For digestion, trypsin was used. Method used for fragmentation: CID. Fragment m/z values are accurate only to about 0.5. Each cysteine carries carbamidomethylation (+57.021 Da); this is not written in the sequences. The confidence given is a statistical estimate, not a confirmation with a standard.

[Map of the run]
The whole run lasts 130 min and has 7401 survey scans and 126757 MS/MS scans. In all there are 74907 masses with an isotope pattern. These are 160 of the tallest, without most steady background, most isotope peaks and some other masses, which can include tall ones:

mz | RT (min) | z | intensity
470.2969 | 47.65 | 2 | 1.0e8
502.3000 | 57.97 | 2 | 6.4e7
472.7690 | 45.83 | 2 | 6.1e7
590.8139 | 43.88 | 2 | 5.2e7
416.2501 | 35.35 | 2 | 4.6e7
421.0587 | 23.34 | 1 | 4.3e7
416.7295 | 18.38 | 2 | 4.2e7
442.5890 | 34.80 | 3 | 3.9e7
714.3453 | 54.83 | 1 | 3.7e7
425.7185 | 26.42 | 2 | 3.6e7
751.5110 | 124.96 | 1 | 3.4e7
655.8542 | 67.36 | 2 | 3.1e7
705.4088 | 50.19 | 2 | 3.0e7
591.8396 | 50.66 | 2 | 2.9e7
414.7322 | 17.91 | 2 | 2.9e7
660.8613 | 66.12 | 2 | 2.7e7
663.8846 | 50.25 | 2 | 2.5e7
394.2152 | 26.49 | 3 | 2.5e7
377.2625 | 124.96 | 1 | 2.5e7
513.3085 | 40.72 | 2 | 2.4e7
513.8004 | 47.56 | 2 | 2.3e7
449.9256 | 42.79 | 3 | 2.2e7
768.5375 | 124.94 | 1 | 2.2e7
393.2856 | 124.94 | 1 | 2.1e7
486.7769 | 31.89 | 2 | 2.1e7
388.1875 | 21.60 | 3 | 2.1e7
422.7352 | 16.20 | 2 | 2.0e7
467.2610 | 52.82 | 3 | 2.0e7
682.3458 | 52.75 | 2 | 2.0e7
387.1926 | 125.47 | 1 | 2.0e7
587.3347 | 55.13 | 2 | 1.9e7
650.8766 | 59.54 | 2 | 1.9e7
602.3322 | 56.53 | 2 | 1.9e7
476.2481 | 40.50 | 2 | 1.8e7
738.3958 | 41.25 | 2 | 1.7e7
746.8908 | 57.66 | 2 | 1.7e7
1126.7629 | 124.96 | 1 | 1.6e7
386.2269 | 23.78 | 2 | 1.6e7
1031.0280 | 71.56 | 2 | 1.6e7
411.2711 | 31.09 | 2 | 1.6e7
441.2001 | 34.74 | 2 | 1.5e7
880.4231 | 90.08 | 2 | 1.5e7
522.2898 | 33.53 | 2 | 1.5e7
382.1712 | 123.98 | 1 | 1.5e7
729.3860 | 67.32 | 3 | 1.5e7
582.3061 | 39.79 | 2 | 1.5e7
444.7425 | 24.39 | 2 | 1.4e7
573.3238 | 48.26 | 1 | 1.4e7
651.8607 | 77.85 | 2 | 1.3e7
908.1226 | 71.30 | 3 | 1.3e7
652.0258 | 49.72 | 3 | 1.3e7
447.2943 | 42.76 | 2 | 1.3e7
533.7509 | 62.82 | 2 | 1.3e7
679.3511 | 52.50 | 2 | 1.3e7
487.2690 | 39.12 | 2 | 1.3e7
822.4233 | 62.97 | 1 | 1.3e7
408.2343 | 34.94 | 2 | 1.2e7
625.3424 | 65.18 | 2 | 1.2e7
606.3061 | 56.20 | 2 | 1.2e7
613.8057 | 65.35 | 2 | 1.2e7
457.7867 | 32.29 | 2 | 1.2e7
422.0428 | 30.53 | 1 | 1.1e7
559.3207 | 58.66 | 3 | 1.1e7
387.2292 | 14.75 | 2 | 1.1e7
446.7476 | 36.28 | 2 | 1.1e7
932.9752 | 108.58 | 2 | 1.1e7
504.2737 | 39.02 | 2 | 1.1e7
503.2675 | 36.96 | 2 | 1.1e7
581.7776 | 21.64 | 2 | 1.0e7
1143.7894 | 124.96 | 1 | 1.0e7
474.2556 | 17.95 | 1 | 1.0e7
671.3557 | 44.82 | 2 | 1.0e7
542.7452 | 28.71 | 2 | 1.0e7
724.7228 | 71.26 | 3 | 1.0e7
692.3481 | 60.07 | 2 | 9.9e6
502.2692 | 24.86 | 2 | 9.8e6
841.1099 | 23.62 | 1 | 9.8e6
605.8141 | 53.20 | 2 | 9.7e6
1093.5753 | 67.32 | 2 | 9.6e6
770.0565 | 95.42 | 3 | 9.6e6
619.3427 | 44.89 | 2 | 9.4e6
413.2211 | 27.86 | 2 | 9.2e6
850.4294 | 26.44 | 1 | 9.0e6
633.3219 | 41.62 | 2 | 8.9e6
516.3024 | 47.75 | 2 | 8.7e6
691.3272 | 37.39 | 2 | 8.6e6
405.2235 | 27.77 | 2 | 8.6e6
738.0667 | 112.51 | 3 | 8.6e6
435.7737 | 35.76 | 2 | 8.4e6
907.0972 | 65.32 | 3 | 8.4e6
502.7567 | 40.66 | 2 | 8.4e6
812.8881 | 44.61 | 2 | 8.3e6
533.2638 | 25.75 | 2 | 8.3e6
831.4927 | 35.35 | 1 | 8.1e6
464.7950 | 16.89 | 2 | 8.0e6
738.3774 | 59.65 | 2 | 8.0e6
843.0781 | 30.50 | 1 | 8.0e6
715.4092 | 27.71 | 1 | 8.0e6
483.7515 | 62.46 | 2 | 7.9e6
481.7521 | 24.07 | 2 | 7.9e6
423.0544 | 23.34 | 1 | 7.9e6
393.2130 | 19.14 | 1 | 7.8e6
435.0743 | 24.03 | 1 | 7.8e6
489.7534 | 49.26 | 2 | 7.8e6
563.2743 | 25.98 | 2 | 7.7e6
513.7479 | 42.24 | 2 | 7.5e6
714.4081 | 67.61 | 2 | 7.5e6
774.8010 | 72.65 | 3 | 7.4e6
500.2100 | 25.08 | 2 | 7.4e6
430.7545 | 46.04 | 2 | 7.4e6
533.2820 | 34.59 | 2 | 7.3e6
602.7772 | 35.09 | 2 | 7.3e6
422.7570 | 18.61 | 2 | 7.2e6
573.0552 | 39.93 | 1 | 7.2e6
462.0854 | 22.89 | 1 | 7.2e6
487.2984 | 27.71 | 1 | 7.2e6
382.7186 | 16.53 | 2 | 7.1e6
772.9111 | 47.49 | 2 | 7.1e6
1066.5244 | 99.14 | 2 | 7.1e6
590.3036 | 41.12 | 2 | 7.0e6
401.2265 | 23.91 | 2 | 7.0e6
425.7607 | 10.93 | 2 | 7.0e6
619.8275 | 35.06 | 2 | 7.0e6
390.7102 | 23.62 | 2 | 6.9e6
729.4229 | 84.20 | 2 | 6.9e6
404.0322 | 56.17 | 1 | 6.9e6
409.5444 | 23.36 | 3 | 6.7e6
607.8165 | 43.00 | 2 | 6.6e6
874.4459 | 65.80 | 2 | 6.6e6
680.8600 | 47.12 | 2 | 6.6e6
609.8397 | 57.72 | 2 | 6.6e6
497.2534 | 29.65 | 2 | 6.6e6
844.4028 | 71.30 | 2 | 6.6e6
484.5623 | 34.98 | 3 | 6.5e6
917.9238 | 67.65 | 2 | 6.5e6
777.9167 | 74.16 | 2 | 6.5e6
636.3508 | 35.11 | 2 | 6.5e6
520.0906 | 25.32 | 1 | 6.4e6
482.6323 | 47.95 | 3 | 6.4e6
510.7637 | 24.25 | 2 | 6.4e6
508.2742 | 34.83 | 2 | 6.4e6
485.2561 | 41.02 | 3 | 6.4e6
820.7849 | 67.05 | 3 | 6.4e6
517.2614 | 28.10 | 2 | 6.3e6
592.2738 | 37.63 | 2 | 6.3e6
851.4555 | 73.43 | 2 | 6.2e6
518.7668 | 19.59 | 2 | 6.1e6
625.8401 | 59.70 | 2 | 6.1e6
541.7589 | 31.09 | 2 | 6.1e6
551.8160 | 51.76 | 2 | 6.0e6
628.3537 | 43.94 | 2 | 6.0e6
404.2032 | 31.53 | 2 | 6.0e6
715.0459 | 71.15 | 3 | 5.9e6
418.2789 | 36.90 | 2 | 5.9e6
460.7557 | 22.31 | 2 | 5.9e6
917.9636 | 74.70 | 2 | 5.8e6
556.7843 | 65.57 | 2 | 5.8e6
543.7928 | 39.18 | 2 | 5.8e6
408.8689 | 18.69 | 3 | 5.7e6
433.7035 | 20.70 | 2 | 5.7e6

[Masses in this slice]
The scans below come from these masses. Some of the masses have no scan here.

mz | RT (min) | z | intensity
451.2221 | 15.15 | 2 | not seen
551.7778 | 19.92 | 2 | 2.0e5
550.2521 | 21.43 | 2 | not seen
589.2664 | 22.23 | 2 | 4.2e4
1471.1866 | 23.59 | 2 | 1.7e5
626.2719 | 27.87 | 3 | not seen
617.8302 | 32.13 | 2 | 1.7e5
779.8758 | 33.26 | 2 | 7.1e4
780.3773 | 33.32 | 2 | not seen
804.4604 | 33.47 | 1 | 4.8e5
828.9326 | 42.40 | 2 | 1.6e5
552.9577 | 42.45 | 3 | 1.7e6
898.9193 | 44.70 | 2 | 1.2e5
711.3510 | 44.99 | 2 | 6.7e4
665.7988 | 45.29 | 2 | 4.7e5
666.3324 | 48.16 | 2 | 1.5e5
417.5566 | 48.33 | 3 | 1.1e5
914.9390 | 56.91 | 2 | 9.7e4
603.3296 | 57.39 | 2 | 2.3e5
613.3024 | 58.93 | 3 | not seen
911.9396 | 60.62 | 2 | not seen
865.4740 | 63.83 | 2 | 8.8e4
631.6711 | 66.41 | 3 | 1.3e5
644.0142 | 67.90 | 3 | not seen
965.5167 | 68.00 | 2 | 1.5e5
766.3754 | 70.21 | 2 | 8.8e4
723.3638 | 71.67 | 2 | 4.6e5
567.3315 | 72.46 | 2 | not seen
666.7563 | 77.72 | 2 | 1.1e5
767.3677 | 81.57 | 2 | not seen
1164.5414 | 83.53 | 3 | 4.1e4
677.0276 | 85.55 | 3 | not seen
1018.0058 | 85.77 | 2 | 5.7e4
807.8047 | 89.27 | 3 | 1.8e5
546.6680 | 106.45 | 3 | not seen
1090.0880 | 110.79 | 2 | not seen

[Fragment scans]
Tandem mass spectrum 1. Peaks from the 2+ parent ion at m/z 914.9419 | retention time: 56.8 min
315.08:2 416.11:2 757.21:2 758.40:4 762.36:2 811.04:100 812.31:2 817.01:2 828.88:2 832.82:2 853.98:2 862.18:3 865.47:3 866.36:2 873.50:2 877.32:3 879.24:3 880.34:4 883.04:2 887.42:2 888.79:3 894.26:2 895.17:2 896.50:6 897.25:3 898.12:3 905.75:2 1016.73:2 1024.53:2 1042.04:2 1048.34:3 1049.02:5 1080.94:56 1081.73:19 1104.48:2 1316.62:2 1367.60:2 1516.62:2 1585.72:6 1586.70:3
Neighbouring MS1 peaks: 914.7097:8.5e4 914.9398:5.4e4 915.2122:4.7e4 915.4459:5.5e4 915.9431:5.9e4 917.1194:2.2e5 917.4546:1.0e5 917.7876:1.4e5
Fragment ions: 1585.72 b14, 865.47 y15++, 877.32 y8, 1586.70 b14 isotope, 817.01 y14++
Suggested sequence: VPTSQYEFGANYIDPK - good, 90%

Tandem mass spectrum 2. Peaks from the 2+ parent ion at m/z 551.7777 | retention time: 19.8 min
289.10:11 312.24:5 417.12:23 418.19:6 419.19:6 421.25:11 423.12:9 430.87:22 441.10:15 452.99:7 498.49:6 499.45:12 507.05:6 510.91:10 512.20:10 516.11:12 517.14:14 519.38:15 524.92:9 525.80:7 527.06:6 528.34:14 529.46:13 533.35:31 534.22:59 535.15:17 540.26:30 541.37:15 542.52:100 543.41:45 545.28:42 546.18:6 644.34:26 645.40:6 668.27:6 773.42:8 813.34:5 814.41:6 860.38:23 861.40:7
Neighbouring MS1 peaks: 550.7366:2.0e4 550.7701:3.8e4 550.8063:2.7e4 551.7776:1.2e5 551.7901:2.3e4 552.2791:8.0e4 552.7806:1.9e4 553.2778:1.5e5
Fragment ions: 542.52 prec-H2O++, 545.28 y4, 540.26 b5-H2O, 644.34 y5, 417.12 y3, 860.38 y7, 430.87 y7++, 441.10 b4-H2O, 289.10 y2, 773.42 y6, 861.40 y7 isotope, 645.40 y5 isotope, 814.41 b7, 668.27 b6-H2O, 418.19 y3 isotope, 546.18 y4 isotope, 312.24 b3-H2O
Suggested sequence: ELSEVQQNR - firm, 99%

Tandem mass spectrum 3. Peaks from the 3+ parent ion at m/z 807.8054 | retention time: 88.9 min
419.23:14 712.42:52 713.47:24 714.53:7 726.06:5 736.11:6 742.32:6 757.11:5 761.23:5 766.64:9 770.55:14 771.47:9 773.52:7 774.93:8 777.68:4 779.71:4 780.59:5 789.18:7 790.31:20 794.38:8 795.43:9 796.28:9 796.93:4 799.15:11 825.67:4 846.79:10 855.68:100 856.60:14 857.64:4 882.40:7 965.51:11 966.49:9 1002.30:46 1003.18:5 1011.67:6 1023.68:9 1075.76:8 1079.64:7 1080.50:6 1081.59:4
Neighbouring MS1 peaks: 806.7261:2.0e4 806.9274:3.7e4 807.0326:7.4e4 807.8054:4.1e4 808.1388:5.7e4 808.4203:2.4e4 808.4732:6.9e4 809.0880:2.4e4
Fragment ions: 855.68 b16++, 712.42 y6, 1002.30 b19++, 713.47 y6 isotope, 790.31 b15-H2O++ or b15-NH3++, 770.55 b14++, 419.23 y3, 799.15 b15++, 846.79 b16-H2O++, 1075.76 b20++, 882.40 y8, 825.67 y7
Suggested sequence: RIPGVGLLYTELVQGIPPVFPR - tentative, 60%

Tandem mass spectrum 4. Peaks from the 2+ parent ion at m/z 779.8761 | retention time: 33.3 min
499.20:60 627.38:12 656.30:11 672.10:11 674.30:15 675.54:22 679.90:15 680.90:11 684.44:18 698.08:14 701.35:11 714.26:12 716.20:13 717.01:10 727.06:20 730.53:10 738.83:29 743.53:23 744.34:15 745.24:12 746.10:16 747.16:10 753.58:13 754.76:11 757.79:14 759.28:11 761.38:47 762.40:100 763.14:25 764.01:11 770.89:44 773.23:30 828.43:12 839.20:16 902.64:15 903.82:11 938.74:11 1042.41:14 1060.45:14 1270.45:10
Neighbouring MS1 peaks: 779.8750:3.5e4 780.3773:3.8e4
Fragment ions: 499.20 y5, 770.89 prec-H2O++, 679.90 y15++, 1060.45 b12, 1042.41 b12-H2O, 627.38 y7, 828.43 y9, 714.26 y8, 1270.45 b14
Suggested sequence: LSAGTADDNSGAPLGGR - good, 90%

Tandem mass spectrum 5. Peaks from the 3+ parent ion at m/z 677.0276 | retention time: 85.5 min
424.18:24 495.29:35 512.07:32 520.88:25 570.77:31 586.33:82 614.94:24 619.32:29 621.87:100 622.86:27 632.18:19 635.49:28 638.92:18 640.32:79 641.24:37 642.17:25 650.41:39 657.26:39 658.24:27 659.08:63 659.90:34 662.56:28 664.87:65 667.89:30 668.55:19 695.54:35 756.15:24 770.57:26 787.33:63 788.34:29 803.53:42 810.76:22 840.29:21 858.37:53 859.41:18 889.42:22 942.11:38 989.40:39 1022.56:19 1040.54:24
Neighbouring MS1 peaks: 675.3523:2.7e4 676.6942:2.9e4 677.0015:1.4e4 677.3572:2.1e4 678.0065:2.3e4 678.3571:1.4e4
Fragment ions: 570.77 b12++, 635.49 y13-H2O++, 889.42 y9
Suggested sequence: AGEPVTADDLGLGGALTVLMK via the M+1 peak - speculative, 30%; YPGIPQSSLDIAKIQENR - speculative, 25%

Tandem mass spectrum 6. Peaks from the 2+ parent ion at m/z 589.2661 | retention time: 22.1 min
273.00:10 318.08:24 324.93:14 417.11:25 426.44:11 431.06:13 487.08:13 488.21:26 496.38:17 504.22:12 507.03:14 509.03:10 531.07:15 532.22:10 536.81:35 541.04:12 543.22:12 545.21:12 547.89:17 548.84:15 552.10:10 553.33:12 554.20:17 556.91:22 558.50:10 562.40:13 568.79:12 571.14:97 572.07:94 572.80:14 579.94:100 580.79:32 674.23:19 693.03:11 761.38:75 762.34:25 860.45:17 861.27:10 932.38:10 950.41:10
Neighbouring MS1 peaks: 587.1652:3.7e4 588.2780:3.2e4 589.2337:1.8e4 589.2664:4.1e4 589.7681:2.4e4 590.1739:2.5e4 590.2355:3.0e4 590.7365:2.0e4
Fragment ions: 579.94 prec-H2O++, 761.38 y9, 488.21 y6, 417.11 b4, 762.34 y9 isotope, 318.08 b3, 674.23 y8, 496.38 y11++, 860.45 y10, 431.06 y5, 504.22 b5, 543.22 b6-H2O, 932.38 b11
Suggested sequence: DAMVSGEGGGAAR - firm, 99%

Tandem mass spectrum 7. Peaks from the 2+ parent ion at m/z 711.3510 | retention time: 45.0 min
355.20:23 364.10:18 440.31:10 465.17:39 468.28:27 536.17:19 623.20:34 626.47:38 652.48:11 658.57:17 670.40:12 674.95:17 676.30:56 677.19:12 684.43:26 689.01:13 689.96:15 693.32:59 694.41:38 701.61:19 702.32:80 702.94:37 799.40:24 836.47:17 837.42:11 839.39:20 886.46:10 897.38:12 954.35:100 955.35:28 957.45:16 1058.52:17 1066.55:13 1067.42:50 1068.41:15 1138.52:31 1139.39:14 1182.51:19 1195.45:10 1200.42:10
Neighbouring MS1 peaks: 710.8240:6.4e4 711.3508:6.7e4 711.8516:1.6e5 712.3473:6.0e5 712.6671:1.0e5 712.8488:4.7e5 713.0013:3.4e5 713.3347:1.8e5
Fragment ions: 954.35 y9, 702.32 prec-H2O++, 1067.42 y10, 465.17 y4, 626.47 y12++, 623.20 y6, 1138.52 y11, 955.35 y9 isotope, 468.28 b5, 799.40 b8, 355.20 b4, 839.39 y8, 536.17 y5, 364.10 y3, 1058.52 b11, 957.45 b10, 1068.41 y10 isotope, 1139.39 y11 isotope, 440.31 a5, 886.46 b9
Suggested sequence: GILAIDESSATCGK - firm, 99%

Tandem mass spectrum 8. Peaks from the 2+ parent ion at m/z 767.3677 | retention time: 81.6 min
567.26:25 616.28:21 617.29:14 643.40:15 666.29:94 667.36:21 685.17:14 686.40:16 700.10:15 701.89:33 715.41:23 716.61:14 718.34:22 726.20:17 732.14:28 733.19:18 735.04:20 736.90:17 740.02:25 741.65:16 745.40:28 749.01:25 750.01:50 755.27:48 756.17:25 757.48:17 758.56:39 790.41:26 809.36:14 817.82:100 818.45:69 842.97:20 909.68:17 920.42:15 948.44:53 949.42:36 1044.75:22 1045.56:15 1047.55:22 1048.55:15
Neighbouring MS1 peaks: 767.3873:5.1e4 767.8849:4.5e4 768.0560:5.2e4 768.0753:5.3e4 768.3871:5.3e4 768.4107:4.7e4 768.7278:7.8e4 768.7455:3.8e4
Fragment ions: 948.44 y8, 949.42 y8 isotope, 790.41 y6, 567.26 b5-H2O, 1047.55 y9, 1048.55 y9 isotope, 643.40 y5
Suggested sequence: EENLVSAFSFFDK via the M+1 peak - fair, 65%

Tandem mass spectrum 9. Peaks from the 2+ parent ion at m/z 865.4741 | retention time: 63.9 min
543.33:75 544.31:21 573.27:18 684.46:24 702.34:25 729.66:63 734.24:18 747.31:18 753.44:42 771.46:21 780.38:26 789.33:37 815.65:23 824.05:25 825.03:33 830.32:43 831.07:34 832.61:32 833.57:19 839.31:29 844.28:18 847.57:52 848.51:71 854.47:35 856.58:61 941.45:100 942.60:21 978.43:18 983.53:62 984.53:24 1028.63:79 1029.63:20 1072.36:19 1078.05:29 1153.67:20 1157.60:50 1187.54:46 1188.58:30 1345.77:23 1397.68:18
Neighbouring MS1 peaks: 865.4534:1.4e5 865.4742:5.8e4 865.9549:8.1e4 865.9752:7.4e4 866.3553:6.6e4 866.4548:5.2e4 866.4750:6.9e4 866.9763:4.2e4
Fragment ions: 941.45 y9, 1028.63 y10, 856.58 prec-H2O++, 1157.60 y11, 830.32 y16++, 789.33 b8, 780.38 y15++, 702.34 b7 or y6, 684.46 b7-H2O or y6-H2O, 1345.77 y13, 942.60 y9 isotope, 771.46 b8-H2O or y15-H2O++, 1029.63 y10 isotope, 573.27 b6 or y5, 844.28 y8
Suggested sequence: AVTLGMESPAAETLIVK - firm, 99%

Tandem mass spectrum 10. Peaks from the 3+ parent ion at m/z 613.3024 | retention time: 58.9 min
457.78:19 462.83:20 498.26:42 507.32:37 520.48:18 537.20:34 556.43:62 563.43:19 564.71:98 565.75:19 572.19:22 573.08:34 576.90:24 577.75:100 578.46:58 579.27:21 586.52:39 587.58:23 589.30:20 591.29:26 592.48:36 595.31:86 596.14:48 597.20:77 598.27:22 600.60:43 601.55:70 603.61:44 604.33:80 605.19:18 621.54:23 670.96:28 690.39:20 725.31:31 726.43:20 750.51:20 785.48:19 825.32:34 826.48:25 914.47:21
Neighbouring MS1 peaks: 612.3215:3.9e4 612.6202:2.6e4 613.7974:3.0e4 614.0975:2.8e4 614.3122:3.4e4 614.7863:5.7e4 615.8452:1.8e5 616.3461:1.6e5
Fragment ions: 564.71 b10++, 597.20 y4, 498.26 y3, 507.32 b9++, 825.32 y6, 537.20 y13+++, 670.96 b12++, 621.54 b11++, 598.27 y4 isotope, 914.47 b8, 462.83 y7++, 457.78 b8++
Suggested sequence: QTFHSDVVVDLVCYR - speculative, 35%; QTFHSDVVVDIVCYR - speculative, 35%

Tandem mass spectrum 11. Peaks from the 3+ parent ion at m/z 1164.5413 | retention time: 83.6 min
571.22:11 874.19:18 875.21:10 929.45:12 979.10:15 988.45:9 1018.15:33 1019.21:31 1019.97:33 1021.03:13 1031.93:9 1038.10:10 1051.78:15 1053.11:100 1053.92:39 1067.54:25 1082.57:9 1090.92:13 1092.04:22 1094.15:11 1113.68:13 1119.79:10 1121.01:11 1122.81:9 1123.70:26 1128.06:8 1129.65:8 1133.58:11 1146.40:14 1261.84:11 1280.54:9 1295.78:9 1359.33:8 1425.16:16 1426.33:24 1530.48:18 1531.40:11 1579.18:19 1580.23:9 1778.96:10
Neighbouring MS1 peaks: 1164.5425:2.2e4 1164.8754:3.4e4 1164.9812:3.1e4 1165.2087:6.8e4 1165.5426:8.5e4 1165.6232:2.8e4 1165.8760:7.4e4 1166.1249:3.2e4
Fragment ions: 1053.11 y28+++, 1579.18 y28++, 1530.48 y27++, 1425.16 y25++, 1090.92 y29+++, 929.45 y7, 571.22 y9++, 1038.10 y18++, 988.45 y26+++
Suggested sequence: YGNPPIFITENGIADVDGDETMPDPLDDWKR via the M+1 peak - fair, 80%; YGNPPIFITEN(+0.98)GIADVDGDETMPDPLDDWKR - speculative, 10%

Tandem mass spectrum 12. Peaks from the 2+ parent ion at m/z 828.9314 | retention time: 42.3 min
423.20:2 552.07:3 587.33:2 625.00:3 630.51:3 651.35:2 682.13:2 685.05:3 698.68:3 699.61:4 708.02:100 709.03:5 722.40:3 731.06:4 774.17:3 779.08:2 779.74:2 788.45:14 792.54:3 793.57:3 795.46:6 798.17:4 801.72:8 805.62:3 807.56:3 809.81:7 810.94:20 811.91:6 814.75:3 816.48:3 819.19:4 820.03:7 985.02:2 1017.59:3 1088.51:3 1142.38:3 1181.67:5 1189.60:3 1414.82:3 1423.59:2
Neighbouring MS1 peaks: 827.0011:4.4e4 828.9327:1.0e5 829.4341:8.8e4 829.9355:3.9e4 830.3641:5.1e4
Fragment ions: 708.02 y14++, 820.03 prec-H2O++, 1181.67 b12, 1189.60 y11, 722.40 y6, 1017.59 y9, 1414.82 y14, 1088.51 y10, 793.57 y7, 1423.59 b14
Suggested sequence: LEPGATASHAFVLESK - firm, 99%

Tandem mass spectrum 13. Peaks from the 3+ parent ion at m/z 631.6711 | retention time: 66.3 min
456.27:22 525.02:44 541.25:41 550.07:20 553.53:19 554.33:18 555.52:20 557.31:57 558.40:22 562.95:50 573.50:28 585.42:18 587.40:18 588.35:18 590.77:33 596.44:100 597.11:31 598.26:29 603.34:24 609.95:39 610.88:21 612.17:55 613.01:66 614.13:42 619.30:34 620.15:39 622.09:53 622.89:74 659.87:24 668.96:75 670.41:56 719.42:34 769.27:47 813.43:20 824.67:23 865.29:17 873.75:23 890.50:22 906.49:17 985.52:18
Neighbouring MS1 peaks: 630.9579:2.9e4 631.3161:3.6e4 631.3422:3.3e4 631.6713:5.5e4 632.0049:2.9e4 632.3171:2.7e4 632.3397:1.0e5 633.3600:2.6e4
Fragment ions: 668.96 b12++, 557.31 y5, 670.41 y6, 612.17 b11++, 562.95 y10++, 769.27 b7, 719.42 b13++, 603.34 b11-H2O++, 659.87 b12-H2O++, 456.27 y4, 558.40 y5 isotope
Suggested sequence: GGFKDTYPEDLLTPVLK - good, 90%

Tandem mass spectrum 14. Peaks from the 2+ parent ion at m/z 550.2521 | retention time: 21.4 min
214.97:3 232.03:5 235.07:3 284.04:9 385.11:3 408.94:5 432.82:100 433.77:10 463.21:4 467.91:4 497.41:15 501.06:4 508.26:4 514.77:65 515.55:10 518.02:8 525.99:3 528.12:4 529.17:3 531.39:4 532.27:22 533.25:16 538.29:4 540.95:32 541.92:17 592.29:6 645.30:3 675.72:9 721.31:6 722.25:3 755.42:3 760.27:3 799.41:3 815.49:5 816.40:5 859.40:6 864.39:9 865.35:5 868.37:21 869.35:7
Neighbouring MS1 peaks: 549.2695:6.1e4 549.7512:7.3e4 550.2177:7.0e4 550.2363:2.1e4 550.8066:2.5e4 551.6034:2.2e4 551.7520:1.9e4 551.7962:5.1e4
Fragment ions: none
Suggested sequence: none found

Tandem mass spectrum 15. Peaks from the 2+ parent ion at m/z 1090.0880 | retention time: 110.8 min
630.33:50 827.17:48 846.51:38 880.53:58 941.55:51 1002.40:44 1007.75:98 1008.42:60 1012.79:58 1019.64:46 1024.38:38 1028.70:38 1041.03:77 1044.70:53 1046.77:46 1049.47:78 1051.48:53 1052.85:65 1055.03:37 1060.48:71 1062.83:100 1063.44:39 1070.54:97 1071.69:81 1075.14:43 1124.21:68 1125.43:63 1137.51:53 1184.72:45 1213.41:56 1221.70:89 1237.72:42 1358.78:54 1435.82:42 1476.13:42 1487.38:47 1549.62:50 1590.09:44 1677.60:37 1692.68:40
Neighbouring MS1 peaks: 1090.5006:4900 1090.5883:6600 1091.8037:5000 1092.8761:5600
Fragment ions: 1221.70 y11, 880.53 y8, 630.33 y6, 1184.72 b11, 1435.82 y13
Suggested sequence: (+42.01)-MDAAALETLILDLHAIEAVK - good, 90%

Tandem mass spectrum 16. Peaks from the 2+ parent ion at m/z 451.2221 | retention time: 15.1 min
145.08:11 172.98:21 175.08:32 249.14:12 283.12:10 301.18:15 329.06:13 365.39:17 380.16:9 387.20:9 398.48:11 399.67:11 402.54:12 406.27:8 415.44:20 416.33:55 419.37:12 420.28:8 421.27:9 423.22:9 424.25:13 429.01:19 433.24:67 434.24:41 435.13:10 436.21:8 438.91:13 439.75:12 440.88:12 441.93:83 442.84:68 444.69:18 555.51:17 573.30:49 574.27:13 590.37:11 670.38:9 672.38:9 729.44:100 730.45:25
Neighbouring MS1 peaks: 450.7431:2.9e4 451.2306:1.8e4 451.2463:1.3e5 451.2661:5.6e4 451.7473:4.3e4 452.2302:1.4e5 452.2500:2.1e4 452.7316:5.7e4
Fragment ions: none
Suggested sequence: none found

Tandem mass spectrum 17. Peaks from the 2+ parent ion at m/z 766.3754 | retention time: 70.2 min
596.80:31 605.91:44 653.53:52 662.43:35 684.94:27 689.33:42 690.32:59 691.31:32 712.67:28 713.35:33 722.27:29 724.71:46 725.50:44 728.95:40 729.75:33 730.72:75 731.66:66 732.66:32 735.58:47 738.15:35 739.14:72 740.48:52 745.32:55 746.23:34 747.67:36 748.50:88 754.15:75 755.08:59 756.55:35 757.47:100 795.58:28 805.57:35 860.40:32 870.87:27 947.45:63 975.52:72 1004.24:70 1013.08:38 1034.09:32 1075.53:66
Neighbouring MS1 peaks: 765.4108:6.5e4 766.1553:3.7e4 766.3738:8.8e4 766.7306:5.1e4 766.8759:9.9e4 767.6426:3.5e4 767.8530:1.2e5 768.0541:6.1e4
Fragment ions: 757.47 prec-H2O++, 1075.53 y9, 947.45 y8, 713.35 y6, 860.40 y7
Suggested sequence: LEDVQSFFAQYGK - good, 90%

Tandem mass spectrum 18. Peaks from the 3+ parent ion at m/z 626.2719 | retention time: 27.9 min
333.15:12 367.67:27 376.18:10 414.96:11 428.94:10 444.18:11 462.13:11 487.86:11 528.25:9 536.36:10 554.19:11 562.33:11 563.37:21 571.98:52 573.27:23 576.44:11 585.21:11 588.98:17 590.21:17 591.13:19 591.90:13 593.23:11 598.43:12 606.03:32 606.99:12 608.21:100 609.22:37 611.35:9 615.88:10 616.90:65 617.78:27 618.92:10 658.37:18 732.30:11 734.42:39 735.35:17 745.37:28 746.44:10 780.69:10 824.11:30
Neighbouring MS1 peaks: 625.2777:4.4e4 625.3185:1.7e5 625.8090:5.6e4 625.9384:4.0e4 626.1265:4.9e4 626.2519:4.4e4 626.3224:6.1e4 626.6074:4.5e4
Fragment ions: 571.98 b11++, 734.42 y7, 824.11 y16++, 735.35 y7 isotope, 536.36 b10++, 780.69 y15++
Suggested sequence: NDSADHPGYNAPGGYQGR via the M+1 peak - fair, 65%

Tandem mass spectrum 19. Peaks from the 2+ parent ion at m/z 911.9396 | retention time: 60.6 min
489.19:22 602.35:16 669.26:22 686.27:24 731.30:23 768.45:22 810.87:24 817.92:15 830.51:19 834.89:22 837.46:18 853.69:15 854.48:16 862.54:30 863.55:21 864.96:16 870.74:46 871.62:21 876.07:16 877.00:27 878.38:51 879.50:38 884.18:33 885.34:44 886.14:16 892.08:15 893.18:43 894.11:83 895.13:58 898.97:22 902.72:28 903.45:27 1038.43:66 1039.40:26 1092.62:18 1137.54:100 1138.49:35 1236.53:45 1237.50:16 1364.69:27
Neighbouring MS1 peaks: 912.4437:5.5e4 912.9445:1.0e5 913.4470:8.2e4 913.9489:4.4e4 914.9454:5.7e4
Fragment ions: 1137.54 y9, 1038.43 y8, 878.38 y7, 1236.53 y10, 1138.49 y9 isotope, 902.72 prec-H2O++, 1364.69 y11, 1039.40 y8 isotope, 686.27 b7, 731.30 y6, 669.26 b7-NH3, 489.19 y4, 1237.50 y10 isotope, 602.35 y5
Suggested sequence: GSSNLQVVCFEINAER - firm, 99%

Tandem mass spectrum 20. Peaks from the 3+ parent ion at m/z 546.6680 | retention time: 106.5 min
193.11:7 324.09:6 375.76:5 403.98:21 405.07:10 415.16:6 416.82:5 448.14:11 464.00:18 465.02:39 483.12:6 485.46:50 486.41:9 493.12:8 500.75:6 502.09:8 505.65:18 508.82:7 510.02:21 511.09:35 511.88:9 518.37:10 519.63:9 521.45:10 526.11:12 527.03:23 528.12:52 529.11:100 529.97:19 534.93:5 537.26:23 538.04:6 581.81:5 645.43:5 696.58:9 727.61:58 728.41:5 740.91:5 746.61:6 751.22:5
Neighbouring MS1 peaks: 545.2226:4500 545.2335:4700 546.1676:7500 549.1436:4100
Fragment ions: none
Suggested sequence: unknown

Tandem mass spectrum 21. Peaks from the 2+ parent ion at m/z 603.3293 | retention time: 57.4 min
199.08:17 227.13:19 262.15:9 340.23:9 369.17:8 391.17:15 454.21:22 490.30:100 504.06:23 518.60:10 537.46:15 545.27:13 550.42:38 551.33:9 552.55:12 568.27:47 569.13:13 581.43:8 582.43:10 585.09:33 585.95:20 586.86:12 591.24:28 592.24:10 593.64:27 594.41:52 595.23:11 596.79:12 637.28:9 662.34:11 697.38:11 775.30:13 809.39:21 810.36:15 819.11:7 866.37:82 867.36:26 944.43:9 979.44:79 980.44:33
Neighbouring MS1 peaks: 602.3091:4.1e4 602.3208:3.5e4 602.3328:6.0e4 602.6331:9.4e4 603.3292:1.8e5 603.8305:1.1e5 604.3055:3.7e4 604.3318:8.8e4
Fragment ions: 490.30 y4, 866.37 y8, 979.44 y9, 594.41 prec-H2O++, 980.44 y9 isotope, 867.36 y8 isotope, 454.21 b5, 809.39 y7, 227.13 b2, 199.08 a2, 391.17 y3, 637.28 y5, 340.23 b3, 944.43 b9, 262.15 y2, 369.17 a4
Suggested sequence: LLIGGDFVESR - firm, 99%

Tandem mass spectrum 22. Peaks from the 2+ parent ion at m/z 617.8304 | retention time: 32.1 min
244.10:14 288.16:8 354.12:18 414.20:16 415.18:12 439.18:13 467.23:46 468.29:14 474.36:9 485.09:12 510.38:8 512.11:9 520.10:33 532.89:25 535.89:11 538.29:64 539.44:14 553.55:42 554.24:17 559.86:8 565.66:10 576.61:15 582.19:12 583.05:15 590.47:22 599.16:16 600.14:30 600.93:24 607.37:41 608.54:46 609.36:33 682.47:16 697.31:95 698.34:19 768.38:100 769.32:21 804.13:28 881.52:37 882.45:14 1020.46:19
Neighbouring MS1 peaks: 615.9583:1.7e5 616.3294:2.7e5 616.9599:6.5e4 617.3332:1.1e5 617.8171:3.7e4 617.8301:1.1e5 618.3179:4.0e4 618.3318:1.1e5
Fragment ions: 768.38 y8, 697.31 y7, 538.29 b7, 608.54 prec-H2O++, 467.23 b6, 881.52 y9, 600.14 y6, 769.32 y8 isotope, 698.34 y7 isotope, 354.12 b5, 554.24 y12++, 414.20 y4, 882.45 y9 isotope, 539.44 b7 isotope, 468.29 b6 isotope, 439.18 a6, 582.19 y13++ or y6-H2O
Suggested sequence: AGPGAIAPDAPAAR - firm, 99%

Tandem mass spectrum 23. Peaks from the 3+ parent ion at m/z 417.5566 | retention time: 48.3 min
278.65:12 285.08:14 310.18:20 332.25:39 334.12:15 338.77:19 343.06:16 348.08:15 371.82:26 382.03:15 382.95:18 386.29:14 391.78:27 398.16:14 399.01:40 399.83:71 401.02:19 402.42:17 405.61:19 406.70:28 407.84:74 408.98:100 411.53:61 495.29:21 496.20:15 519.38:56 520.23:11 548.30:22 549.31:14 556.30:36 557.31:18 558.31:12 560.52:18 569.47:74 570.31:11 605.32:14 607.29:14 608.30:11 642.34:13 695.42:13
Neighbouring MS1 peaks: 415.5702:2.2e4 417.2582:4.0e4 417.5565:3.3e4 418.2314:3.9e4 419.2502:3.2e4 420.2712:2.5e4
Fragment ions: 408.98 y3, 569.47 y9++, 411.53 prec-H2O+++, 556.30 y4, 391.78 y6++, 310.18 y2, 348.08 b6++, 398.16 b3, 695.42 b6
Suggested sequence: LFHAPEFVYK - firm, 99%

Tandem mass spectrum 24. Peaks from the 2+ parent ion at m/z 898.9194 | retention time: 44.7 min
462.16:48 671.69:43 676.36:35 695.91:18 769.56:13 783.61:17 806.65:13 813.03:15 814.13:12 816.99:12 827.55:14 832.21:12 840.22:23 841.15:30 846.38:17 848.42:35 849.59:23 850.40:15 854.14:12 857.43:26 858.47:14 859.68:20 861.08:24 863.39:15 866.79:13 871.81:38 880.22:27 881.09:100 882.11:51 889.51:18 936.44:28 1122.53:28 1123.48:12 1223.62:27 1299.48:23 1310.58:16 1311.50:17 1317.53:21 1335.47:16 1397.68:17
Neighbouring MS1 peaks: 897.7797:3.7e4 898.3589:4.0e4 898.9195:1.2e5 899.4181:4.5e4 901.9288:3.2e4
Fragment ions: 462.16 y4, 676.36 y6, 1122.53 y10, 936.44 y8, 1223.62 y11, 1317.53 b13-H2O, 1397.68 y13, 1310.58 y12, 1335.47 b13, 1123.48 y10 isotope
Suggested sequence: EAQASSTGEMETISISR - good, 90%

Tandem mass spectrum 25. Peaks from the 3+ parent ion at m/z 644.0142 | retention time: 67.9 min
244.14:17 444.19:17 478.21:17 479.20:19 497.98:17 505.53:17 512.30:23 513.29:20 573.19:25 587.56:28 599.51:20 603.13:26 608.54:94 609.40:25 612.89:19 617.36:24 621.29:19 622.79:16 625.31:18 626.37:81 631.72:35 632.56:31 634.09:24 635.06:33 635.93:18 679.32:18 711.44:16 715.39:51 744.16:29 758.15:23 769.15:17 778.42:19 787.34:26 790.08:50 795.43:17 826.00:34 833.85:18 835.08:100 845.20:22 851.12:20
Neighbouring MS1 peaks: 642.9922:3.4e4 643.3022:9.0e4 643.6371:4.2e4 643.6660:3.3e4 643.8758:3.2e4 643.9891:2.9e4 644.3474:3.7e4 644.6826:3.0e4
Fragment ions: 835.08 b17-H2O++, 608.54 b12++, 715.39 y7, 635.06 b13-H2O++, 744.16 b15++, 787.34 b16++, 573.19 y5, 845.20 y16++, 599.51 b12-H2O++, 778.42 b16-H2O++, 679.32 b14++, 244.14 y2, 444.19 y4, 795.43 y15++
Suggested sequence: AAVVQTAEFGQLAAESLPK - good, 90%

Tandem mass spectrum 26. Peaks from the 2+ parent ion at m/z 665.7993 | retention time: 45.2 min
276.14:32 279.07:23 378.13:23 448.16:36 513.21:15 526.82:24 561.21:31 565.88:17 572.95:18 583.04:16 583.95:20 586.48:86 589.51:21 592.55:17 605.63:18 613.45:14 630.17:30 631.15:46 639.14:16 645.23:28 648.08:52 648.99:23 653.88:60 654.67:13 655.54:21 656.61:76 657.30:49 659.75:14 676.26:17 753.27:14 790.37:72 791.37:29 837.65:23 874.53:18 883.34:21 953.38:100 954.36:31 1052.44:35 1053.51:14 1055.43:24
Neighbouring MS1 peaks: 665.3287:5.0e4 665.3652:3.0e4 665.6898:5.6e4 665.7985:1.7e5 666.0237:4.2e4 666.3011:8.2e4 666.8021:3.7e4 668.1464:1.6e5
Fragment ions: 953.38 y8, 656.61 prec-H2O++, 790.37 y7, 448.16 y4, 1052.44 y9, 276.14 y2, 561.21 y5, 954.36 y8 isotope, 791.37 y7 isotope, 1055.43 b9, 526.82 y9++, 378.13 b3, 279.07 b2, 883.34 b7, 676.26 y6, 513.21 a4, 1053.51 y9 isotope, 753.27 b6-NH3
Suggested sequence: YDVYNDLGDTR - firm, 99%

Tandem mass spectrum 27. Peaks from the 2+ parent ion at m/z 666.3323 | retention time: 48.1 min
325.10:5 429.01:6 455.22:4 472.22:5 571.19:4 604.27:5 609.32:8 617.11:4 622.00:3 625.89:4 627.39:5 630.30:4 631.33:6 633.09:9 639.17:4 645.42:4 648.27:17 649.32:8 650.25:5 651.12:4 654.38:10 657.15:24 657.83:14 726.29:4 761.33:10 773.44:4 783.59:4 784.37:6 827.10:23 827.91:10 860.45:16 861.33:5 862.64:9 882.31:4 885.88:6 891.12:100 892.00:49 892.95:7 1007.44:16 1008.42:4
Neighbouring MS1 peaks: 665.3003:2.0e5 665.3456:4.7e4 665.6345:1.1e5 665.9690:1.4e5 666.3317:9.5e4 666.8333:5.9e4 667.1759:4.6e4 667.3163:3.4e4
Fragment ions: 657.15 prec-H2O++, 1007.44 y8, 860.45 y7, 761.33 y6, 633.09 y5, 609.32 y10++, 861.33 y7 isotope, 472.22 b4, 325.10 b3, 1008.42 y8 isotope, 571.19 b5, 455.22 b4-NH3
Suggested sequence: NPLFVQDEVDR - firm, 99%

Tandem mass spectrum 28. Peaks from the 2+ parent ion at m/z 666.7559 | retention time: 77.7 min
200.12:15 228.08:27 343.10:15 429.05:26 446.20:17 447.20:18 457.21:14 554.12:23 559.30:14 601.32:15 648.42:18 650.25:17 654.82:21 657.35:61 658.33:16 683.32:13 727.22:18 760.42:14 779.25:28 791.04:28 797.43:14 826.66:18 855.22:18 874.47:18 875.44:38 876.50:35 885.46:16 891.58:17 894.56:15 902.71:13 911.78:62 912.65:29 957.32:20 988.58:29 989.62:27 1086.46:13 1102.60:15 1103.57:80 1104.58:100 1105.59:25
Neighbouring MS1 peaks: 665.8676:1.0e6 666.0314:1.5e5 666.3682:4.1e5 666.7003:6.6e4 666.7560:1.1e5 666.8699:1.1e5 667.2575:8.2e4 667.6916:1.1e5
Fragment ions: 657.35 prec-H2O++, 779.25 b6, 554.12 y4, 957.32 y7, 650.25 b5, 457.21 y3, 683.32 y5
Suggested sequence: FDINCEPFCM - good, 90%

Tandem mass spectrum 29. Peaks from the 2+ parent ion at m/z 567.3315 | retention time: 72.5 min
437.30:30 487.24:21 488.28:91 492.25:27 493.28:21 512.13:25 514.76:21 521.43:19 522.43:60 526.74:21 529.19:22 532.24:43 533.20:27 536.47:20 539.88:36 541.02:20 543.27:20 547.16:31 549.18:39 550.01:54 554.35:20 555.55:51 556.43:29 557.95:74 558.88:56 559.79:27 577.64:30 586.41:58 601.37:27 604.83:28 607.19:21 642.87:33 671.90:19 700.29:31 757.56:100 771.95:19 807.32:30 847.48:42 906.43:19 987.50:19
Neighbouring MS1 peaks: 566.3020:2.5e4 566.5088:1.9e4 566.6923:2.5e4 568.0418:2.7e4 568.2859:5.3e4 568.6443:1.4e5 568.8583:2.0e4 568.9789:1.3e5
Fragment ions: 488.28 y4, 557.95 prec-H2O++, 847.48 y7, 700.29 y6, 601.37 y5, 987.50 b9
Suggested sequence: SAQFVLDLLK - fair, 75%

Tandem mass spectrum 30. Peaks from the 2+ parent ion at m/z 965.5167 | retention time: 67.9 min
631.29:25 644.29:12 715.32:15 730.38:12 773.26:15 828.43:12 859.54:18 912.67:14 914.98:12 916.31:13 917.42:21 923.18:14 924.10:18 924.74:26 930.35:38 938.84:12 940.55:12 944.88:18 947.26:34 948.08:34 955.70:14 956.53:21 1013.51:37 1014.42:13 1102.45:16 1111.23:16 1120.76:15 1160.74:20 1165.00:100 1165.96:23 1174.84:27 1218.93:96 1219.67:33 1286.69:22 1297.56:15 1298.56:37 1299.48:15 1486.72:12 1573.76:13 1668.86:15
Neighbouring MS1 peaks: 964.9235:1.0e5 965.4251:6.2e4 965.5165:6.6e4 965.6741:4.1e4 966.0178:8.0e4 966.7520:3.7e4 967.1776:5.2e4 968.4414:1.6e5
Fragment ions: 930.35 y18++, 1013.51 y10, 1286.69 b13, 917.42 b9, 1102.45 b11, 1668.86 b17-H2O, 715.32 y7, 1014.42 y10 isotope, 1573.76 b16, 828.43 y8, 1486.72 b15, 644.29 y6
Suggested sequence: AAVVQTAEFGQLAAESLPK - firm, 99%

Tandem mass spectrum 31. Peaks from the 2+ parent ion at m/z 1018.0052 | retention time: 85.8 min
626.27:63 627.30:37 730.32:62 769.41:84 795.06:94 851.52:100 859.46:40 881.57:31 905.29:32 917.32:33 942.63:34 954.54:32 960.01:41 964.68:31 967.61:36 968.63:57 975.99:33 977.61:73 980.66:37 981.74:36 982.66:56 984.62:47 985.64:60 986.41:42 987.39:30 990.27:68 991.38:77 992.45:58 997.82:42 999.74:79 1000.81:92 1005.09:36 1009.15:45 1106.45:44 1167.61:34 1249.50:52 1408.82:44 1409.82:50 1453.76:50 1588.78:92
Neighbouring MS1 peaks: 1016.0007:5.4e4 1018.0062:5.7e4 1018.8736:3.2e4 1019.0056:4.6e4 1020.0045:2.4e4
Fragment ions: 851.52 y15++, 795.06 y14++, 1588.78 y14, 730.32 y6, 1249.50 y11, 1009.15 prec-H2O++, 859.46 y7
Suggested sequence: WFLPIEGGYLEPEDLEK - good, 90%

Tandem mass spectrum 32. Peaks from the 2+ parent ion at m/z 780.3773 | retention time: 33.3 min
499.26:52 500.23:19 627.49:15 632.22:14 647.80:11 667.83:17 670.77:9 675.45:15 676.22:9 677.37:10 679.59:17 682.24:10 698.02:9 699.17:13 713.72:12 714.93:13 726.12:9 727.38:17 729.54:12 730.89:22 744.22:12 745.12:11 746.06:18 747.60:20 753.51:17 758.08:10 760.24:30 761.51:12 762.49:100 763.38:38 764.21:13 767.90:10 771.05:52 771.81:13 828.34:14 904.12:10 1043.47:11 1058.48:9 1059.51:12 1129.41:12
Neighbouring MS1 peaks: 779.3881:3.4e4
Fragment ions: 499.26 y5, 771.05 prec-H2O++, 500.23 y5 isotope, 627.49 y7, 828.34 y9, 1129.41 y12, 1043.47 b12-NH3, 1058.48 y11
Suggested sequence: LSAGTADDNSGAPLGGR via the M+1 peak - good, 85%

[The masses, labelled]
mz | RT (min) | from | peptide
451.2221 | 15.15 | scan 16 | unassigned
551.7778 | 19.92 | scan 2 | ELSEVQQNR
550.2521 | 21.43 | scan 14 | unassigned
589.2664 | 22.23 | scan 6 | DAMVSGEGGGAAR
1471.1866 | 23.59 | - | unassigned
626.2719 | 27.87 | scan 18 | NDSADHPGYNAPGGYQGR via the M+1 peak (uncertain)
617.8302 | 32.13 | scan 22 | AGPGAIAPDAPAAR
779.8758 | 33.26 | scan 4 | LSAGTADDNSGAPLGGR
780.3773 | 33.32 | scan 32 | LSAGTADDNSGAPLGGR via the M+1 peak
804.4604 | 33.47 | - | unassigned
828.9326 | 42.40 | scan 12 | LEPGATASHAFVLESK
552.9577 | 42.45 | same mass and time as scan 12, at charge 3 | LEPGATASHAFVLESK
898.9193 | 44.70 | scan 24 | EAQASSTGEMETISISR
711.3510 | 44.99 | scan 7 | GILAIDESSATCGK
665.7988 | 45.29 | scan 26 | YDVYNDLGDTR
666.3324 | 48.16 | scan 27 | NPLFVQDEVDR
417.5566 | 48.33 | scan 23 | LFHAPEFVYK
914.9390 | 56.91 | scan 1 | VPTSQYEFGANYIDPK
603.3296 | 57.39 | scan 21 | LLIGGDFVESR
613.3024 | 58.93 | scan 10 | QTFHSDVVVDLVCYR (only a guess)
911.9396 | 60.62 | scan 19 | GSSNLQVVCFEINAER
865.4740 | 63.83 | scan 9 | AVTLGMESPAAETLIVK
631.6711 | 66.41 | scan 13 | GGFKDTYPEDLLTPVLK
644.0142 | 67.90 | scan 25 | AAVVQTAEFGQLAAESLPK
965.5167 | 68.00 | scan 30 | AAVVQTAEFGQLAAESLPK
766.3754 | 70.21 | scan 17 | LEDVQSFFAQYGK
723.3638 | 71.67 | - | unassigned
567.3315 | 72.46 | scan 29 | SAQFVLDLLK (uncertain)
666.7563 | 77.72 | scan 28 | FDINCEPFCM
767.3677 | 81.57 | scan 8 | EENLVSAFSFFDK via the M+1 peak (uncertain)
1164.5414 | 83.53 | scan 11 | YGNPPIFITENGIADVDGDETMPDPLDDWKR via the M+1 peak (uncertain)
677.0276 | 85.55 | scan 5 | AGEPVTADDLGLGGALTVLMK via the M+1 peak (only a guess)
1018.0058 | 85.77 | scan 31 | WFLPIEGGYLEPEDLEK
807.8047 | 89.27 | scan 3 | RIPGVGLLYTELVQGIPPVFPR (uncertain)
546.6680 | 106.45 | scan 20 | unassigned
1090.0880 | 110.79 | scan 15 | (+42.01)-MDAAALETLILDLHAIEAVK